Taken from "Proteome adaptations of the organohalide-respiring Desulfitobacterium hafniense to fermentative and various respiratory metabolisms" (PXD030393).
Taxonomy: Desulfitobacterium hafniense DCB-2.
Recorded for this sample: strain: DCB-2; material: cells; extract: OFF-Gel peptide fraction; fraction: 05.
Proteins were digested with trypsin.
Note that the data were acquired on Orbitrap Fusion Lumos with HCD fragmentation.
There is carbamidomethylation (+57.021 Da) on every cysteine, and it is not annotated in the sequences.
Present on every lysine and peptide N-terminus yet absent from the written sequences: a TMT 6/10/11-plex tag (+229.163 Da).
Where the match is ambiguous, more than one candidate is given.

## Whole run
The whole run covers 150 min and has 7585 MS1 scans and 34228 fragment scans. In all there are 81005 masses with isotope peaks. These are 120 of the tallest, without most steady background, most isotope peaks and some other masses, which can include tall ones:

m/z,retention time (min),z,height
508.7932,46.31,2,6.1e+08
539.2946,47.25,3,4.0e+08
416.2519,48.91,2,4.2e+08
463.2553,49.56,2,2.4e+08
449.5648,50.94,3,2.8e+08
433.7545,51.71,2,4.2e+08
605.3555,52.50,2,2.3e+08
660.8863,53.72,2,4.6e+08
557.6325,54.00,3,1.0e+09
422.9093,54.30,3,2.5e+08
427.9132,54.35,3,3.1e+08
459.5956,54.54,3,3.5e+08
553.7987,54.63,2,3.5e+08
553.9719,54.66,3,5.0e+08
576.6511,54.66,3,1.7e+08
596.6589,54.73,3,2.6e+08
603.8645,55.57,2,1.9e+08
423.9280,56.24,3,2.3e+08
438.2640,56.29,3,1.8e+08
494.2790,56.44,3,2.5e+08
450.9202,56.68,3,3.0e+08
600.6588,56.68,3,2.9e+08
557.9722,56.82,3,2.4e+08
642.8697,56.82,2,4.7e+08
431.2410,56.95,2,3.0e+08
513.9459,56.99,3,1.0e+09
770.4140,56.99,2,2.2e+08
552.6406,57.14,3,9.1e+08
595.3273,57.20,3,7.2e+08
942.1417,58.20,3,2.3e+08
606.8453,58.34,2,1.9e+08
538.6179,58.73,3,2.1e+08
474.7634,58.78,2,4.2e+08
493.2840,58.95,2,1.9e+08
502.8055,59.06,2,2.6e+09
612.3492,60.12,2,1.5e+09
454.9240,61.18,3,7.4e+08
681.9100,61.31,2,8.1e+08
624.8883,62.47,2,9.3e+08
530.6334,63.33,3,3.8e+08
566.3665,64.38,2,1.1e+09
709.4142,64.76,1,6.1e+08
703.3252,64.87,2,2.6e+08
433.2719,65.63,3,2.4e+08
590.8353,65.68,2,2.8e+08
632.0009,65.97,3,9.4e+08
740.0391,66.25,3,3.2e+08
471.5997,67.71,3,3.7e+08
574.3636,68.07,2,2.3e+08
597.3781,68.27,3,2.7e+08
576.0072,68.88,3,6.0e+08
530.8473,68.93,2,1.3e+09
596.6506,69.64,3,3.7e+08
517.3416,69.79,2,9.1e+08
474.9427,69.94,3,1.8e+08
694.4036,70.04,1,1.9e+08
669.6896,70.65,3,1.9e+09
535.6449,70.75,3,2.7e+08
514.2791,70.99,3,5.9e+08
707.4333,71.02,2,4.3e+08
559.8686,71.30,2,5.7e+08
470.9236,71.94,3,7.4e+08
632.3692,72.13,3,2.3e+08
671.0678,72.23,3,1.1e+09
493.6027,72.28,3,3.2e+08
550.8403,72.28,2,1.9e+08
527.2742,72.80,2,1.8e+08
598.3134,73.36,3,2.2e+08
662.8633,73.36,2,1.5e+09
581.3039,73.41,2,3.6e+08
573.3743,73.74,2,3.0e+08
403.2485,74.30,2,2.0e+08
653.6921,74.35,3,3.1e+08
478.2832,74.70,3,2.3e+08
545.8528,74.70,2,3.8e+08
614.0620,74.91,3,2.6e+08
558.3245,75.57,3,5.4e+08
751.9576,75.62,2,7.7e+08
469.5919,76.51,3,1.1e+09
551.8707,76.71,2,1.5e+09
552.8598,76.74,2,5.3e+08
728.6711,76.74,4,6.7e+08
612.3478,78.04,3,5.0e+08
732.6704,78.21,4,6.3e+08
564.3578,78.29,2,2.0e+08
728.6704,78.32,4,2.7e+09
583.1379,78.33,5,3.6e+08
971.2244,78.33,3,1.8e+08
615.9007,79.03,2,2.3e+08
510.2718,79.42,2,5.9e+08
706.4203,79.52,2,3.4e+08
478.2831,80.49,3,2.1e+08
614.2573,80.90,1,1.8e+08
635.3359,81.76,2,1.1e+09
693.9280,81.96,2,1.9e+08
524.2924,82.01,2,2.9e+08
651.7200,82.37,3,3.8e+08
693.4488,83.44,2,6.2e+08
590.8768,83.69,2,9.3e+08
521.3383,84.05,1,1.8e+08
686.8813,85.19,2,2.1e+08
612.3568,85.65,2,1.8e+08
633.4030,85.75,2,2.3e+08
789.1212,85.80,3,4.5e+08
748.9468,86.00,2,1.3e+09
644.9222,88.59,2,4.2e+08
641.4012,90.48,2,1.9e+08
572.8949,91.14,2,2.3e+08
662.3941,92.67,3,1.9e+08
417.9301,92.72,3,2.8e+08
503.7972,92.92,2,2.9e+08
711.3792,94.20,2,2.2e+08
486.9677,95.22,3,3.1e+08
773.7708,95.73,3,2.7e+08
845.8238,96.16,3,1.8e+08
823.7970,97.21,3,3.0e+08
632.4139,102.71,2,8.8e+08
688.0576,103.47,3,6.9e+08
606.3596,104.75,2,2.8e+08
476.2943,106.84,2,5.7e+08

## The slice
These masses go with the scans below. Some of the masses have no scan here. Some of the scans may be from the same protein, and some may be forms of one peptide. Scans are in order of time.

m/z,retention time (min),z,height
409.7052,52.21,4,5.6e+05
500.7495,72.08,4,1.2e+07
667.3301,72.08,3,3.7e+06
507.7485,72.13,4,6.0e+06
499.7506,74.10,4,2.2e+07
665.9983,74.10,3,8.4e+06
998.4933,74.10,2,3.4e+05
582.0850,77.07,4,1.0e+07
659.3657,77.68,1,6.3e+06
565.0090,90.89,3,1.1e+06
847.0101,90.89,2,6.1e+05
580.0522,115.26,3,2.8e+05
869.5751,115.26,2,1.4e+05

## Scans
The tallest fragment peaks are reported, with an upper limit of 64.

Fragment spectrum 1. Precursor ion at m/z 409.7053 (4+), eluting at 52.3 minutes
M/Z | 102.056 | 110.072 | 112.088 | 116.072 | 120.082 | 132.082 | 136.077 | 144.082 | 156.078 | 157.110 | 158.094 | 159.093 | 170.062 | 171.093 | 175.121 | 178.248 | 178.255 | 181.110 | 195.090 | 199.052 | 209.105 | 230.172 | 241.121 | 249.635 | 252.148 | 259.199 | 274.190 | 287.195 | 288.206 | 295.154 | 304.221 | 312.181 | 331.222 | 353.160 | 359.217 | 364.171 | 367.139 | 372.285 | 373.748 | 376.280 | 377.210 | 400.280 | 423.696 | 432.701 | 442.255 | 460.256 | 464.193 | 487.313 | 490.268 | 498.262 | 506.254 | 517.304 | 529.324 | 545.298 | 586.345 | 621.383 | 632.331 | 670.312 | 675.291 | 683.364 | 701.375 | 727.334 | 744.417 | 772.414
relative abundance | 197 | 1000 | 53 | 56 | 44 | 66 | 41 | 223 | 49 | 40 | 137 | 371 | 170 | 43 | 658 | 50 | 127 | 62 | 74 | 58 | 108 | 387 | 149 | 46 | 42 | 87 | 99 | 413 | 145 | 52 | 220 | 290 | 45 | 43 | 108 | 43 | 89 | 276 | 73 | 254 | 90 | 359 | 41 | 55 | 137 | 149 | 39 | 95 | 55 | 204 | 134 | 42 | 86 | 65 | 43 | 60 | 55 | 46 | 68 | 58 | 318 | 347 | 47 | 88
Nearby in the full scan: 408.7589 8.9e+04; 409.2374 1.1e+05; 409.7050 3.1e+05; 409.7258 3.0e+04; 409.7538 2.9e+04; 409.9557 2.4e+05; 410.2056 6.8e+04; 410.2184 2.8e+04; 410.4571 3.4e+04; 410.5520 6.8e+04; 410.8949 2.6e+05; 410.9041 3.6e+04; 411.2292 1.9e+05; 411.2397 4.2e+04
Explained peaks:
- y1 +R, 175.121
- y2 +H, 312.181
- y3 +W, 498.262
- y3++, 249.635
- y5 +GD, 670.312
- y6 +G, 727.334
- y6++, 364.171
- y7++ +H, 432.701
- b1 +G, 287.195
- b2 +I, 400.280
- b3 +E, 529.324
- b4 +G, 586.345
- b5 +D, 701.375
- b6 +A, 772.414
- y1-H2O, 157.110
- y1-NH3, 158.094
- y2-NH3, 295.154
- y3-NH3++, 241.121
- y7-H2O++, 423.696
- b5-H2O, 683.364
- a1, 259.199
- a2, 372.285
- a6, 744.417
- AH-CO internal, 181.110
- HG internal, 195.090
- AH internal, 209.105
- HGGD internal, 367.139
- immonium E, 102.056
- immonium H, 110.072
- immonium R-NH3, 112.088
- immonium W, 159.093
- intact tag, 230.172
Match: GIEGDAHGGDWHR
Chance of being right: 99%
Also possible: -

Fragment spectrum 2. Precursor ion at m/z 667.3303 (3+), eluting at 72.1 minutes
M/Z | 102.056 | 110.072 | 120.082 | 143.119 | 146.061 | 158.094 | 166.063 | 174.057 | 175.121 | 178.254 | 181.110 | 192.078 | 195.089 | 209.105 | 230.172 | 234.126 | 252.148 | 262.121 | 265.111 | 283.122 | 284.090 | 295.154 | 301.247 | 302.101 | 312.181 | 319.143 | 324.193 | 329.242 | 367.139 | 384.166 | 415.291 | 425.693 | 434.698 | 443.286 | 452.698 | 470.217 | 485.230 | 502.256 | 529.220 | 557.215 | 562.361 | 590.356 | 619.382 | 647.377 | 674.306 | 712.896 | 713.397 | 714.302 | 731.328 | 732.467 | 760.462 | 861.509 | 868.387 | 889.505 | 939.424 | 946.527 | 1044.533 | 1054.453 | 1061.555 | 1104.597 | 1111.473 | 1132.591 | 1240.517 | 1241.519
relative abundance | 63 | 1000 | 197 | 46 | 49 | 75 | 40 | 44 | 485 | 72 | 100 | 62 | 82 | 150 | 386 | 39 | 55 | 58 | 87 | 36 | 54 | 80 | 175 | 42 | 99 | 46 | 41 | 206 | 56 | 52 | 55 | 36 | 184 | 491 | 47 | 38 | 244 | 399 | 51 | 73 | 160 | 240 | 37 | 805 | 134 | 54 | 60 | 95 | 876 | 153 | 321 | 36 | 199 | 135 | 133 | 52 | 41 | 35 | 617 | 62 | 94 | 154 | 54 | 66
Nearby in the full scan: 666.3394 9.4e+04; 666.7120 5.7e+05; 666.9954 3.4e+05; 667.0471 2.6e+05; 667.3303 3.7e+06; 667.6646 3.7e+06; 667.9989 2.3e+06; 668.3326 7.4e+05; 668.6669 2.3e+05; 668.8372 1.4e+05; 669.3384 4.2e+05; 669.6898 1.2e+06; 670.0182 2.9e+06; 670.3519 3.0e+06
Explained peaks:
- y1 +R, 175.121
- y2 +H, 312.181
- y3 +W(kyn), 502.256
- y5 +GD, 674.306
- y6 +G, 731.328
- y7 +H, 868.387
- y7++, 434.698
- y8 +A, 939.424
- y8++, 470.217
- y9 +D, 1054.453
- y10 +G, 1111.473
- y11 +E, 1240.517
- b1 +V, 329.242
- b2 +N, 443.286
- b3 +F, 590.356
- b4 +G, 647.377
- b5 +I, 760.462
- b6 +E, 889.505
- b7 +G, 946.527
- b8 +D, 1061.555
- b9 +A, 1132.591
- y1-NH3, 158.094
- y2-NH3, 295.154
- y3-NH3, 485.230
- y6-NH3, 714.302
- y7-H2O++, 425.693
- b8-NH3, 1044.533
- a1, 301.247
- a2, 415.291
- a3, 562.361
- a4, 619.382
- a5, 732.467
- a6, 861.509
- a9, 1104.597
- AH-CO internal, 181.110
- HG internal, 195.089
- AH internal, 209.105
- NF-CO internal, 234.126
- NF internal, 262.121
- EGD-H2O internal, 284.090
- EGD internal, 302.101
- NFG internal, 319.143
- HGGD internal, 367.139
- immonium E, 102.056
- immonium H, 110.072
- immonium F, 120.082
- intact tag, 230.172
- y11 iso1, 1241.519
Match: VNFGIEGDAHGGDW(kyn)HR
Chance of being right: 90%
Also possible: -

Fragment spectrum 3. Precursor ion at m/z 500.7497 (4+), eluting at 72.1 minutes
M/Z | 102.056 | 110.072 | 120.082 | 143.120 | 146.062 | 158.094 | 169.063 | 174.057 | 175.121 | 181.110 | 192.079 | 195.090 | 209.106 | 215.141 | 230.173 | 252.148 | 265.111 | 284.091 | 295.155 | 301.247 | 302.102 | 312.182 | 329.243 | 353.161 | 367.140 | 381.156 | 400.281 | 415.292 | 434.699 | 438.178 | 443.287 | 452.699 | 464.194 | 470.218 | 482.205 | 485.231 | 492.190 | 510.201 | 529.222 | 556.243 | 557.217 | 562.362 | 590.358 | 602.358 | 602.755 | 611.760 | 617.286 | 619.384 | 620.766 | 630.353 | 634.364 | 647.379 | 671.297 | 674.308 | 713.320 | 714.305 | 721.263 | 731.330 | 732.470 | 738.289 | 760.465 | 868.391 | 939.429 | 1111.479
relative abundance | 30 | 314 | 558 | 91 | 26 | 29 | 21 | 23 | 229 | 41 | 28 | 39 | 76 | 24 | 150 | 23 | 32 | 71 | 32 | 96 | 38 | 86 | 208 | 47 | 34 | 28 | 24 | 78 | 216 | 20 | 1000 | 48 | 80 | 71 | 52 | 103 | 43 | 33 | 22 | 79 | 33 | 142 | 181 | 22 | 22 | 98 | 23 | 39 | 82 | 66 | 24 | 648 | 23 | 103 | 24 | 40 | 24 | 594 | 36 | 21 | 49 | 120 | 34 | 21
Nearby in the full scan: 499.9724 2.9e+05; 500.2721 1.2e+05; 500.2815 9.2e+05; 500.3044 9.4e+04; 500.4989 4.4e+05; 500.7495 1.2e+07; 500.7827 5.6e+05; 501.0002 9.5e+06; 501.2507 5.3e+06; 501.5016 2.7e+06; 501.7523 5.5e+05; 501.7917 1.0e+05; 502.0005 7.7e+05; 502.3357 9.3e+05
The same neutral mass as scan 2, at another charge and at about the same time. Shared peaks include that scan's y2, y5, y6, y7, y7++, y8, y8++ and y10.
Explained peaks:
- y1 +R, 175.121
- y2 +H, 312.182
- y4 +DW(kyn), 617.286
- y5 +G, 674.308
- y6 +G, 731.330
- y7 +H, 868.391
- y7++, 434.699
- y8 +A, 939.429
- y8++, 470.218
- y10 +GD, 1111.479
- y10++, 556.243
- y11++ +E, 620.766
- b1 +V, 329.243
- b2 +N, 443.287
- b3 +F, 590.358
- b4 +G, 647.379
- b5 +I, 760.465
- y1-NH3, 158.094
- y2-NH3, 295.155
- y3-NH3, 485.231
- y6-H2O, 713.320
- y6-NH3, 714.305
- y11-H2O++, 611.760
- b4-NH3, 630.353
- a1, 301.247
- a2, 415.292
- a3, 562.362
- a4, 619.384
- a5, 732.470
- AH-CO internal, 181.110
- HG internal, 195.090
- AH internal, 209.106
- EGD-H2O internal, 284.091
- EGD internal, 302.102
- HGGD internal, 367.140
- GDAH internal, 381.156
- immonium E, 102.056
- immonium H, 110.072
- immonium F, 120.082
- intact tag, 230.173
Match: VNFGIEGDAHGGDW(kyn)HR
Chance of being right: 90%
Also possible: -

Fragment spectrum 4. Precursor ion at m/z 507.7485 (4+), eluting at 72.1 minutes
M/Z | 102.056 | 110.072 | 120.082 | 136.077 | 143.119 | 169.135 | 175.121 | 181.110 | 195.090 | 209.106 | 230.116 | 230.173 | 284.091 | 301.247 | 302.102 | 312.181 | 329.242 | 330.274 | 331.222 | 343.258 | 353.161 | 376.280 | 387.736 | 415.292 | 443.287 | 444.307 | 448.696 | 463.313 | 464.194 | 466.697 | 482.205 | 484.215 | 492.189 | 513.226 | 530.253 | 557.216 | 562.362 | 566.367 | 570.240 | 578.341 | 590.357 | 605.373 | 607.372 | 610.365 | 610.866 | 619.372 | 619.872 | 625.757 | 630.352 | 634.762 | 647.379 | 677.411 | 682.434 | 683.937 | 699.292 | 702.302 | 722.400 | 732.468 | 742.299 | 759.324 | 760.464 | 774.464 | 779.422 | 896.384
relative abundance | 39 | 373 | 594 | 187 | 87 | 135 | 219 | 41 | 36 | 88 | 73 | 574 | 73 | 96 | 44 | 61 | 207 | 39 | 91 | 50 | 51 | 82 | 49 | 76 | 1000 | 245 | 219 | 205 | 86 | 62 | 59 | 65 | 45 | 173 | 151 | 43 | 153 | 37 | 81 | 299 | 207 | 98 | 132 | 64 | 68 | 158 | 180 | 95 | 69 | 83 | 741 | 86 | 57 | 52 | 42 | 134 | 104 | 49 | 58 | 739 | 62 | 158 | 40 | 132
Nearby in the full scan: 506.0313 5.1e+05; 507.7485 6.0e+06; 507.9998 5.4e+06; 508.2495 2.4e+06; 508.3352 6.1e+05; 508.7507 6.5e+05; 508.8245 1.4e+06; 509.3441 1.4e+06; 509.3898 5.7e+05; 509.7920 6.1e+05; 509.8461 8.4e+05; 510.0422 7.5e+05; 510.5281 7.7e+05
Relative to scan 3, the neutral mass is about 28.00 Da heavier. Shared peaks include that scan's b1, b2, b3, b4, b5, y1 and y2. Moved by the same mass, divided by the ion's charge: that scan's y5 to 702.302, y6 to 759.324, y7 to 896.384, y7++ to 448.696, y8++ to 484.215.
Explained peaks:
- y1 +R, 175.121
- y2 +H, 312.181
- y3 +W(diox), 530.253
- y5 +GD, 702.302
- y6 +G, 759.324
- y7 +H, 896.384
- y7++, 448.696
- y8++ +A, 484.215
- y10++ +GD, 570.240
- y11++ +E, 634.762
- b1 +V, 329.242
- b2 +N, 443.287
- b3 +F, 590.357
- b4 +G, 647.379
- b5 +I, 760.464
- y3-NH3, 513.226
- y6-NH3, 742.299
- y11-H2O++, 625.757
- b4-NH3, 630.352
- a1, 301.247
- a2, 415.292
- a3, 562.362
- a5, 732.468
- AH-CO internal, 181.110
- HG internal, 195.090
- AH internal, 209.106
- EGD-H2O internal, 284.091
- EGD internal, 302.102
- immonium E, 102.056
- immonium H, 110.072
- immonium F, 120.082
- intact tag, 230.173
Match: VNFGIEGDAHGGDW(diox)HR
Chance of being right: 90%
Also possible: -

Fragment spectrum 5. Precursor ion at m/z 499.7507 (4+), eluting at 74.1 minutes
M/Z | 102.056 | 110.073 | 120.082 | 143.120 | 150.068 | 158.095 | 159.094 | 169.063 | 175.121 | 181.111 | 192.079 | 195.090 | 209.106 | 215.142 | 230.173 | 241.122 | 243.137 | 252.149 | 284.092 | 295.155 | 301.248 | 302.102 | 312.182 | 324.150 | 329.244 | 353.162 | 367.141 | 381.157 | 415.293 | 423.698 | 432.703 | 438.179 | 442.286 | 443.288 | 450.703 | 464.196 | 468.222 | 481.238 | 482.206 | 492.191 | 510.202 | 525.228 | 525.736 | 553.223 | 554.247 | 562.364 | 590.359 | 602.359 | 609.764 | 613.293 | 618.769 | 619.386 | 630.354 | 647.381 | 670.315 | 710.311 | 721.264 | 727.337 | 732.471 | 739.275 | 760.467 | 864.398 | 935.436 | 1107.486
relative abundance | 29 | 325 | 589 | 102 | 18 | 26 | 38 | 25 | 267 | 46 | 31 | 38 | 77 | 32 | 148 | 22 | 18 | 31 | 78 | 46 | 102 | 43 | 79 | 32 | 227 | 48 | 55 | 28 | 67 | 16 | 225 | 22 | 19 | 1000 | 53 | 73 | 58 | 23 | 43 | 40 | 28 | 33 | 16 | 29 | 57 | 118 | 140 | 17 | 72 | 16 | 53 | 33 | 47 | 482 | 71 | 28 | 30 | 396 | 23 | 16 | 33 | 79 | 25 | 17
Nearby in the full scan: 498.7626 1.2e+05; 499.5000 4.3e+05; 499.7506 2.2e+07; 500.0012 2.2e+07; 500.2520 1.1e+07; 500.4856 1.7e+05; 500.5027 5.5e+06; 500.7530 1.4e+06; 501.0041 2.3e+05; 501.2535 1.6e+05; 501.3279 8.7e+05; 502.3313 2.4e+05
Relative to scan 2, the neutral mass is about 4.00 Da lighter. Shared peaks include scan 2's b1, b2, b3, b4, b5, y1 and y2. Shifted by that mass, divided by the ion's charge: scan 2's y5 to 670.315, y6 to 727.337, y7 to 864.398, y7++ to 432.703, y8 to 935.436.
Explained peaks:
- y1 +R, 175.121
- y2 +H, 312.182
- y4 +DW, 613.293
- y5 +G, 670.315
- y6 +G, 727.337
- y7 +H, 864.398
- y7++, 432.703
- y8 +A, 935.436
- y8++, 468.222
- y9++ +D, 525.736
- y10 +G, 1107.486
- y10++, 554.247
- y11++ +E, 618.769
- b1 +V, 329.244
- b2 +N, 443.288
- b3 +F, 590.359
- b4 +G, 647.381
- b5 +I, 760.467
- y1-NH3, 158.095
- y2-NH3, 295.155
- y3-NH3, 481.238
- y3-NH3++, 241.122
- y6-NH3, 710.311
- y7-H2O++, 423.698
- y11-H2O++, 609.764
- b4-NH3, 630.354
- a1, 301.248
- a2, 415.293
- a3, 562.364
- a4, 619.386
- a5, 732.471
- AH-CO internal, 181.111
- HG internal, 195.090
- AH internal, 209.106
- IE-CO internal, 215.142
- IE internal, 243.137
- EGD-H2O internal, 284.092
- EGD internal, 302.102
- WH internal, 324.150
- HGGD internal, 367.141
- GDAH internal, 381.157
- immonium E, 102.056
- immonium H, 110.073
- immonium F, 120.082
- immonium W, 159.094
- intact tag, 230.173
Match: VNFGIEGDAHGGDWHR
Chance of being right: 99%
Also possible: -

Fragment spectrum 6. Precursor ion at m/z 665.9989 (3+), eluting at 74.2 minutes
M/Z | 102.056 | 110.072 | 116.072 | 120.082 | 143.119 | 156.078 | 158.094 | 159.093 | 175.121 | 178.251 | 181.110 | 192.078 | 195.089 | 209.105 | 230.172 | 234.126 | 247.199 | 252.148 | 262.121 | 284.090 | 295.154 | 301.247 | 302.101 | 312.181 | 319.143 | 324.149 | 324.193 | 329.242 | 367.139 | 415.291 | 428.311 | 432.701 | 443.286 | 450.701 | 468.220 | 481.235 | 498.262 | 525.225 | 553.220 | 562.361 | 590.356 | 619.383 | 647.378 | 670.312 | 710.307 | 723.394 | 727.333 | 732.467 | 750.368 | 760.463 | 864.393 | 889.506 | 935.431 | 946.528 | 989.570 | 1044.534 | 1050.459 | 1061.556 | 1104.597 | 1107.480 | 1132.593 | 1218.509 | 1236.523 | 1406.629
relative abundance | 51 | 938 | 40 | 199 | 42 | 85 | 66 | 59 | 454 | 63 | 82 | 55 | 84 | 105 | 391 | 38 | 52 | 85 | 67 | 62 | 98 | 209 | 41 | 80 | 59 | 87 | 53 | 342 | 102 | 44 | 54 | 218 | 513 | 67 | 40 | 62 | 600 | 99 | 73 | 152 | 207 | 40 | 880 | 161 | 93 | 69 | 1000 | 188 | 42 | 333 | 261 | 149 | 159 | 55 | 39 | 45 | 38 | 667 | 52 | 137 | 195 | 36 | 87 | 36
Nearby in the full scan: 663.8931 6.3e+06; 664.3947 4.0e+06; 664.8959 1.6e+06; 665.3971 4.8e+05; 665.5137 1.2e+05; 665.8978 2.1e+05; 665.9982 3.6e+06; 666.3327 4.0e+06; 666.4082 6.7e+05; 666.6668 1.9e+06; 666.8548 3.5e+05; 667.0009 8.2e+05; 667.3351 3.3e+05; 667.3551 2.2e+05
Same neutral mass as scan 5, in a different charge state and at about the same time. Shared peaks include scan 5's y2, y5, y6, y7, y7++, y8, y8++ and y10.
Explained peaks:
- y1 +R, 175.121
- y2 +H, 312.181
- y3 +W, 498.262
- y5 +GD, 670.312
- y6 +G, 727.333
- y7 +H, 864.393
- y7++, 432.701
- y8 +A, 935.431
- y8++, 468.220
- y9 +D, 1050.459
- y10 +G, 1107.480
- y11 +E, 1236.523
- y13 +GI, 1406.629
- b1 +V, 329.242
- b2 +N, 443.286
- b3 +F, 590.356
- b4 +G, 647.378
- b5 +I, 760.463
- b6 +E, 889.506
- b7 +G, 946.528
- b8 +D, 1061.556
- b9 +A, 1132.593
- y1-NH3, 158.094
- y2-NH3, 295.154
- y3-NH3, 481.235
- y6-NH3, 710.307
- y11-H2O, 1218.509
- b8-NH3, 1044.534
- a1, 301.247
- a2, 415.291
- a3, 562.361
- a4, 619.383
- a5, 732.467
- a9, 1104.597
- AH-CO internal, 181.110
- HG internal, 195.089
- AH internal, 209.105
- NF-CO internal, 234.126
- NF internal, 262.121
- EGD-H2O internal, 284.090
- EGD internal, 302.101
- NFG internal, 319.143
- WH internal, 324.149
- HGGD internal, 367.139
- immonium E, 102.056
- immonium H, 110.072
- immonium F, 120.082
- immonium W, 159.093
- intact tag, 230.172
Match: VNFGIEGDAHGGDWHR
Chance of being right: 99%
Also possible: -

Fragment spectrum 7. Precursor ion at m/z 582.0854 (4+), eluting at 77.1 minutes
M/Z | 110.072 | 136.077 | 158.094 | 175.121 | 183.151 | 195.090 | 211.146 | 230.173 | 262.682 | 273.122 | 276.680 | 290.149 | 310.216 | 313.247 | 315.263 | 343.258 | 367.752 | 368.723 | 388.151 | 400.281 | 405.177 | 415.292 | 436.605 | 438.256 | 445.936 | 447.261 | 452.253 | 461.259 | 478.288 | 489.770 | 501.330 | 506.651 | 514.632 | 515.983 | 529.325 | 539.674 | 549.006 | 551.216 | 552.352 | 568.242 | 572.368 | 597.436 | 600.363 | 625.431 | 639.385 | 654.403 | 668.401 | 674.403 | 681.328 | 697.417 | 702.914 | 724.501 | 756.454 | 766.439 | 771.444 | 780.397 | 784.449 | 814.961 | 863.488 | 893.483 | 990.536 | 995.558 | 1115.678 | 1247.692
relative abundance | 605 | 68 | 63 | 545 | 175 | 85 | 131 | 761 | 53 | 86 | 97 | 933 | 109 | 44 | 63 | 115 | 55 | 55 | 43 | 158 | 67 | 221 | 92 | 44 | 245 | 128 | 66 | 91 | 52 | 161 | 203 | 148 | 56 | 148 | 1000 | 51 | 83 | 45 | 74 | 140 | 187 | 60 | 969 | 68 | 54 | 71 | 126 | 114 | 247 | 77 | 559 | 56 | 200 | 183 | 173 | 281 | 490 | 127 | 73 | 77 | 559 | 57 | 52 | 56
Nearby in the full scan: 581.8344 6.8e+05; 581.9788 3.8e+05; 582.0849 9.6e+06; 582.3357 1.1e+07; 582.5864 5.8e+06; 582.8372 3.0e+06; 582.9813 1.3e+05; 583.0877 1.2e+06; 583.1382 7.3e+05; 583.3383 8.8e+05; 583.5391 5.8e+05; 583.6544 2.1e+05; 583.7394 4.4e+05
Explained peaks:
- y1 +R, 175.121
- y2 +D, 290.149
- y3 +D, 405.177
- y4 +Y, 568.242
- y5 +L, 681.328
- y6 +V, 780.397
- y7 +I, 893.483
- y8 +P, 990.536
- y9++ +K, 674.403
- y10++ +G, 702.914
- y11++ +H, 771.444
- y11+++, 514.632
- y12++ +S, 814.961
- y13++ +P, 863.488
- b1 +L, 343.258
- b2 +G, 400.281
- b3 +E, 529.325
- b4 +A, 600.363
- b5 +P, 697.417
- b6 +S, 784.449
- b7++ +H, 461.259
- b8++ +G, 489.770
- b9++ +K, 668.401
- b9+++, 445.936
- b10+++ +P, 478.288
- b11+++ +I, 515.983
- b12+++ +V, 549.006
- y1-NH3, 158.094
- y2-NH3, 273.122
- y3-NH3, 388.151
- y4-NH3, 551.216
- b6-H2O, 766.439
- b7-H2O++, 452.253
- a1, 315.263
- a3, 501.330
- a4, 572.368
- a6, 756.454
- PI-CO internal, 183.151
- HG internal, 195.090
- PI internal, 211.146
- PIV internal, 310.216
- GK internal, 415.292
- HGK internal, 552.352
- GKPI internal, 625.431
- SHGK internal, 639.385
- immonium H, 110.072
- immonium Y, 136.077
- intact tag, 230.173
Match: LGEAPSHGKPIVLYDDR
Chance of being right: 99%
Also possible: -

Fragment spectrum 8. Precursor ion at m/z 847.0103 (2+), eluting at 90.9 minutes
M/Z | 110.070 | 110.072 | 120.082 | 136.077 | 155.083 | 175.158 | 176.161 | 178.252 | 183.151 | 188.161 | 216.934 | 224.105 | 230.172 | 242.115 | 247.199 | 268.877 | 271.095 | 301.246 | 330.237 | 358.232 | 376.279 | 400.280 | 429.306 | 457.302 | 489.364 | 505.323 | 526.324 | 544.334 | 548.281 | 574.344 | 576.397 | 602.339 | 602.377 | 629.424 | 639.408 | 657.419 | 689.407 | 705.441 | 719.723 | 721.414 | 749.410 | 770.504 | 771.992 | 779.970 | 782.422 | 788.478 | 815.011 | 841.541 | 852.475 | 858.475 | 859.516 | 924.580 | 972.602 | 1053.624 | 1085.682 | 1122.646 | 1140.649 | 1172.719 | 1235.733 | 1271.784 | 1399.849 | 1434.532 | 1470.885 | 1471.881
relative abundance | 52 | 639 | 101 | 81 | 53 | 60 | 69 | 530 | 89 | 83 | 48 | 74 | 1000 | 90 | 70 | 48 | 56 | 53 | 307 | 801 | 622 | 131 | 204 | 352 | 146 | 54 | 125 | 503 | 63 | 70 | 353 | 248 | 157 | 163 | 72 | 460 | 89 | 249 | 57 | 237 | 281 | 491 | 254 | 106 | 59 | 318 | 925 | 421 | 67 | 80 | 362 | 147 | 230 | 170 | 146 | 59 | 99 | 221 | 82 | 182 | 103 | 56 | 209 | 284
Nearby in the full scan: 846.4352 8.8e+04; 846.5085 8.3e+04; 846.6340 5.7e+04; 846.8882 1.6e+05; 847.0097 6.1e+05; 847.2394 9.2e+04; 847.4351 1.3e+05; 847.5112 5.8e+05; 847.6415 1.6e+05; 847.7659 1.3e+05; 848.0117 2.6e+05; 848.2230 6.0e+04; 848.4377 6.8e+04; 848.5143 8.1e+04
Explained peaks:
- y1 +K, 376.279
- y2 +I, 489.364
- y3 +S, 576.397
- y4 +E, 705.441
- y5 +M(ox), 852.475
- b1 +Q, 358.232
- b2 +V, 457.302
- b3 +S, 544.334
- b4 +L, 657.419
- b5 +L, 770.504
- b6 +A, 841.541
- y5-CH4SO, 788.478
- y6-CH4SO, 859.516
- y7-CH4SO, 972.602
- y8-CH4SO, 1085.682
- y9-CH4SO, 1172.719
- y10-CH4SO, 1271.784
- b3-H2O, 526.324
- b4-H2O, 639.408
- b7-CH4SO, 924.580
- b8-CH4SO, 1053.624
- b9-CH4SO, 1140.649
- a1, 330.237
- a2, 429.306
- a4, 629.424
- p-CH4SO++, 815.011
- intact tag, 230.172
Match: QVSLLAM(ox)ESIK
Chance of being right: 99%
Also possible: -

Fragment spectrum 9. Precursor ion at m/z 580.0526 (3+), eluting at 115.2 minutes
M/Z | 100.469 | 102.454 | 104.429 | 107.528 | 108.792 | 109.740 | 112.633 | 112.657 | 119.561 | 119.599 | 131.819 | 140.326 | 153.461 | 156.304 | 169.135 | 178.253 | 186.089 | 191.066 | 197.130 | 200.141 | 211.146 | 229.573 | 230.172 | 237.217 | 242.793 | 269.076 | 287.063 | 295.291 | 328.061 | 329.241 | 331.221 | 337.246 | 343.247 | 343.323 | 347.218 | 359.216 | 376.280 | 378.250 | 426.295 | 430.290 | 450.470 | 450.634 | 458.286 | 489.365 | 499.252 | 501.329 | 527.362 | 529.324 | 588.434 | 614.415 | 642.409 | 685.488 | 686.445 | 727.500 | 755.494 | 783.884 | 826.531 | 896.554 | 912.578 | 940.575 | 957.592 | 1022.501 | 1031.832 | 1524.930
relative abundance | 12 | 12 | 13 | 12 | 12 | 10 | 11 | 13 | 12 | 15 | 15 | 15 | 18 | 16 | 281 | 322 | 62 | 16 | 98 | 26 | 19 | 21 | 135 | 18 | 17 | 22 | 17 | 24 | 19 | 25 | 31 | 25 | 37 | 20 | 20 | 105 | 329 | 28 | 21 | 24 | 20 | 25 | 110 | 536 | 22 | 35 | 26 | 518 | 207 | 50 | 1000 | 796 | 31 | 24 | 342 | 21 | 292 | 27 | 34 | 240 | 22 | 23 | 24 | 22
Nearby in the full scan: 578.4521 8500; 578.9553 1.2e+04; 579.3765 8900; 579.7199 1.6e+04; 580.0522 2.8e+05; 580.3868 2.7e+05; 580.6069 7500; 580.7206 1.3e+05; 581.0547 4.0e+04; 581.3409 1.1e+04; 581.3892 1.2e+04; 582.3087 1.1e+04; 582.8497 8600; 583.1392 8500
Explained peaks:
- y1 +K, 376.280
- y2 +I, 489.365
- y3 +V, 588.434
- y4 +P, 685.488
- y4++, 343.247
- b1 +E, 359.216
- b2 +V, 458.286
- b3 +A, 529.324
- b4 +L, 642.409
- b5 +I, 755.494
- b6 +A, 826.531
- b7 +N, 940.575
- a1, 331.221
- a2, 430.290
- a3, 501.329
- a4, 614.415
- a5, 727.500
- a7, 912.578
- PV-CO internal, 169.135
- AN internal, 186.089
- PV internal, 197.130
- IP internal, 211.146
- intact tag, 230.172
Match: EVALIANIPVIK
Chance of being right: 99%
Also possible: -

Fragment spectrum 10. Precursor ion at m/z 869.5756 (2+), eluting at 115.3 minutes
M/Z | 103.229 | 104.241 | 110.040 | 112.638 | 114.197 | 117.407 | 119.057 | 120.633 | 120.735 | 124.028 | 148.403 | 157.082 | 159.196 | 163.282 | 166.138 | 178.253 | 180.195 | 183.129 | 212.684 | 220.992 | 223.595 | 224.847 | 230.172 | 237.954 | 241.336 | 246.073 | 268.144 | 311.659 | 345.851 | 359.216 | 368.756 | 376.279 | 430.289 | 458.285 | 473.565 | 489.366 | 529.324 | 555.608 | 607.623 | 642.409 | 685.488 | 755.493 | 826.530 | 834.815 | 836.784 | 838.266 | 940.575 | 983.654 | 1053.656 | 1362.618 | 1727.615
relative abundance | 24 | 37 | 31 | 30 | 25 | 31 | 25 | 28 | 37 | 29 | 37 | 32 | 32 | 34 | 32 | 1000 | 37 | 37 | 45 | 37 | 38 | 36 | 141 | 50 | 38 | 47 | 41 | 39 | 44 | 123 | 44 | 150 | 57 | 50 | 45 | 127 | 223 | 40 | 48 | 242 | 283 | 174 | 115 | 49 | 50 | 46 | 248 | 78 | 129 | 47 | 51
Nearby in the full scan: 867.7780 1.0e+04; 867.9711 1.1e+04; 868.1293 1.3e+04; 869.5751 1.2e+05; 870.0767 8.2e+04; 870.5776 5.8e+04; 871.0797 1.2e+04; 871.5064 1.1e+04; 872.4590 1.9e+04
The same neutral mass as scan 9, at another charge and at about the same time. The peaks in common include scan 9's b3, b4, b5, b6, b7, y1, y2 and y4.
Explained peaks:
- y1 +K, 376.279
- y2 +I, 489.366
- y4 +PV, 685.488
- y7 +ANI, 983.654
- b1 +E, 359.216
- b2 +V, 458.285
- b3 +A, 529.324
- b4 +L, 642.409
- b5 +I, 755.493
- b6 +A, 826.530
- b7 +N, 940.575
- b8 +I, 1053.656
- a2, 430.289
- intact tag, 230.172
Match: EVALIANIPVIK
Chance of being right: 99%
Also possible: -

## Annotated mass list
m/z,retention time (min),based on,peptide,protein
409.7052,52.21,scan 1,GIEGDAHGGDWHR,MOSC domain containing protein (B8FNT3)
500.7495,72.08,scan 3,VNFGIEGDAHGGDW(kyn)HR,MOSC domain containing protein (B8FNT3)
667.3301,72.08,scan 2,VNFGIEGDAHGGDW(kyn)HR,MOSC domain containing protein (B8FNT3)
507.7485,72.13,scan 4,VNFGIEGDAHGGDW(diox)HR,MOSC domain containing protein (B8FNT3)
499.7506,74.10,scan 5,VNFGIEGDAHGGDWHR,MOSC domain containing protein (B8FNT3)
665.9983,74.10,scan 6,VNFGIEGDAHGGDWHR,MOSC domain containing protein (B8FNT3)
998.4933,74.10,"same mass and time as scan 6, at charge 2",VNFGIEGDAHGGDWHR,MOSC domain containing protein (B8FNT3)
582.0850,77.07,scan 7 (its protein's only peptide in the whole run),LGEAPSHGKPIVLYDDR,Sporulation initiation inhibitor protein Soj (B8G0L0) (rests on one peptide)
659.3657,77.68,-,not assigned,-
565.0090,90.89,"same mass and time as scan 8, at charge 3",QVSLLAM(ox)ESIK,MOSC domain containing protein (B8FNT3)
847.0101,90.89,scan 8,QVSLLAM(ox)ESIK,MOSC domain containing protein (B8FNT3)
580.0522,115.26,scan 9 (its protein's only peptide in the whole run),EVALIANIPVIK,minE (rests on one peptide)
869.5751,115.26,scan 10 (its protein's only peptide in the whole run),EVALIANIPVIK,minE (rests on one peptide)

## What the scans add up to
- Scans 1, 2, 3, 4, 5, 6 and 8: 3 peptides of MOSC domain containing protein (Dhaf_1402, B8FNT3). These scans cover residues 27-53 of its 144 residues.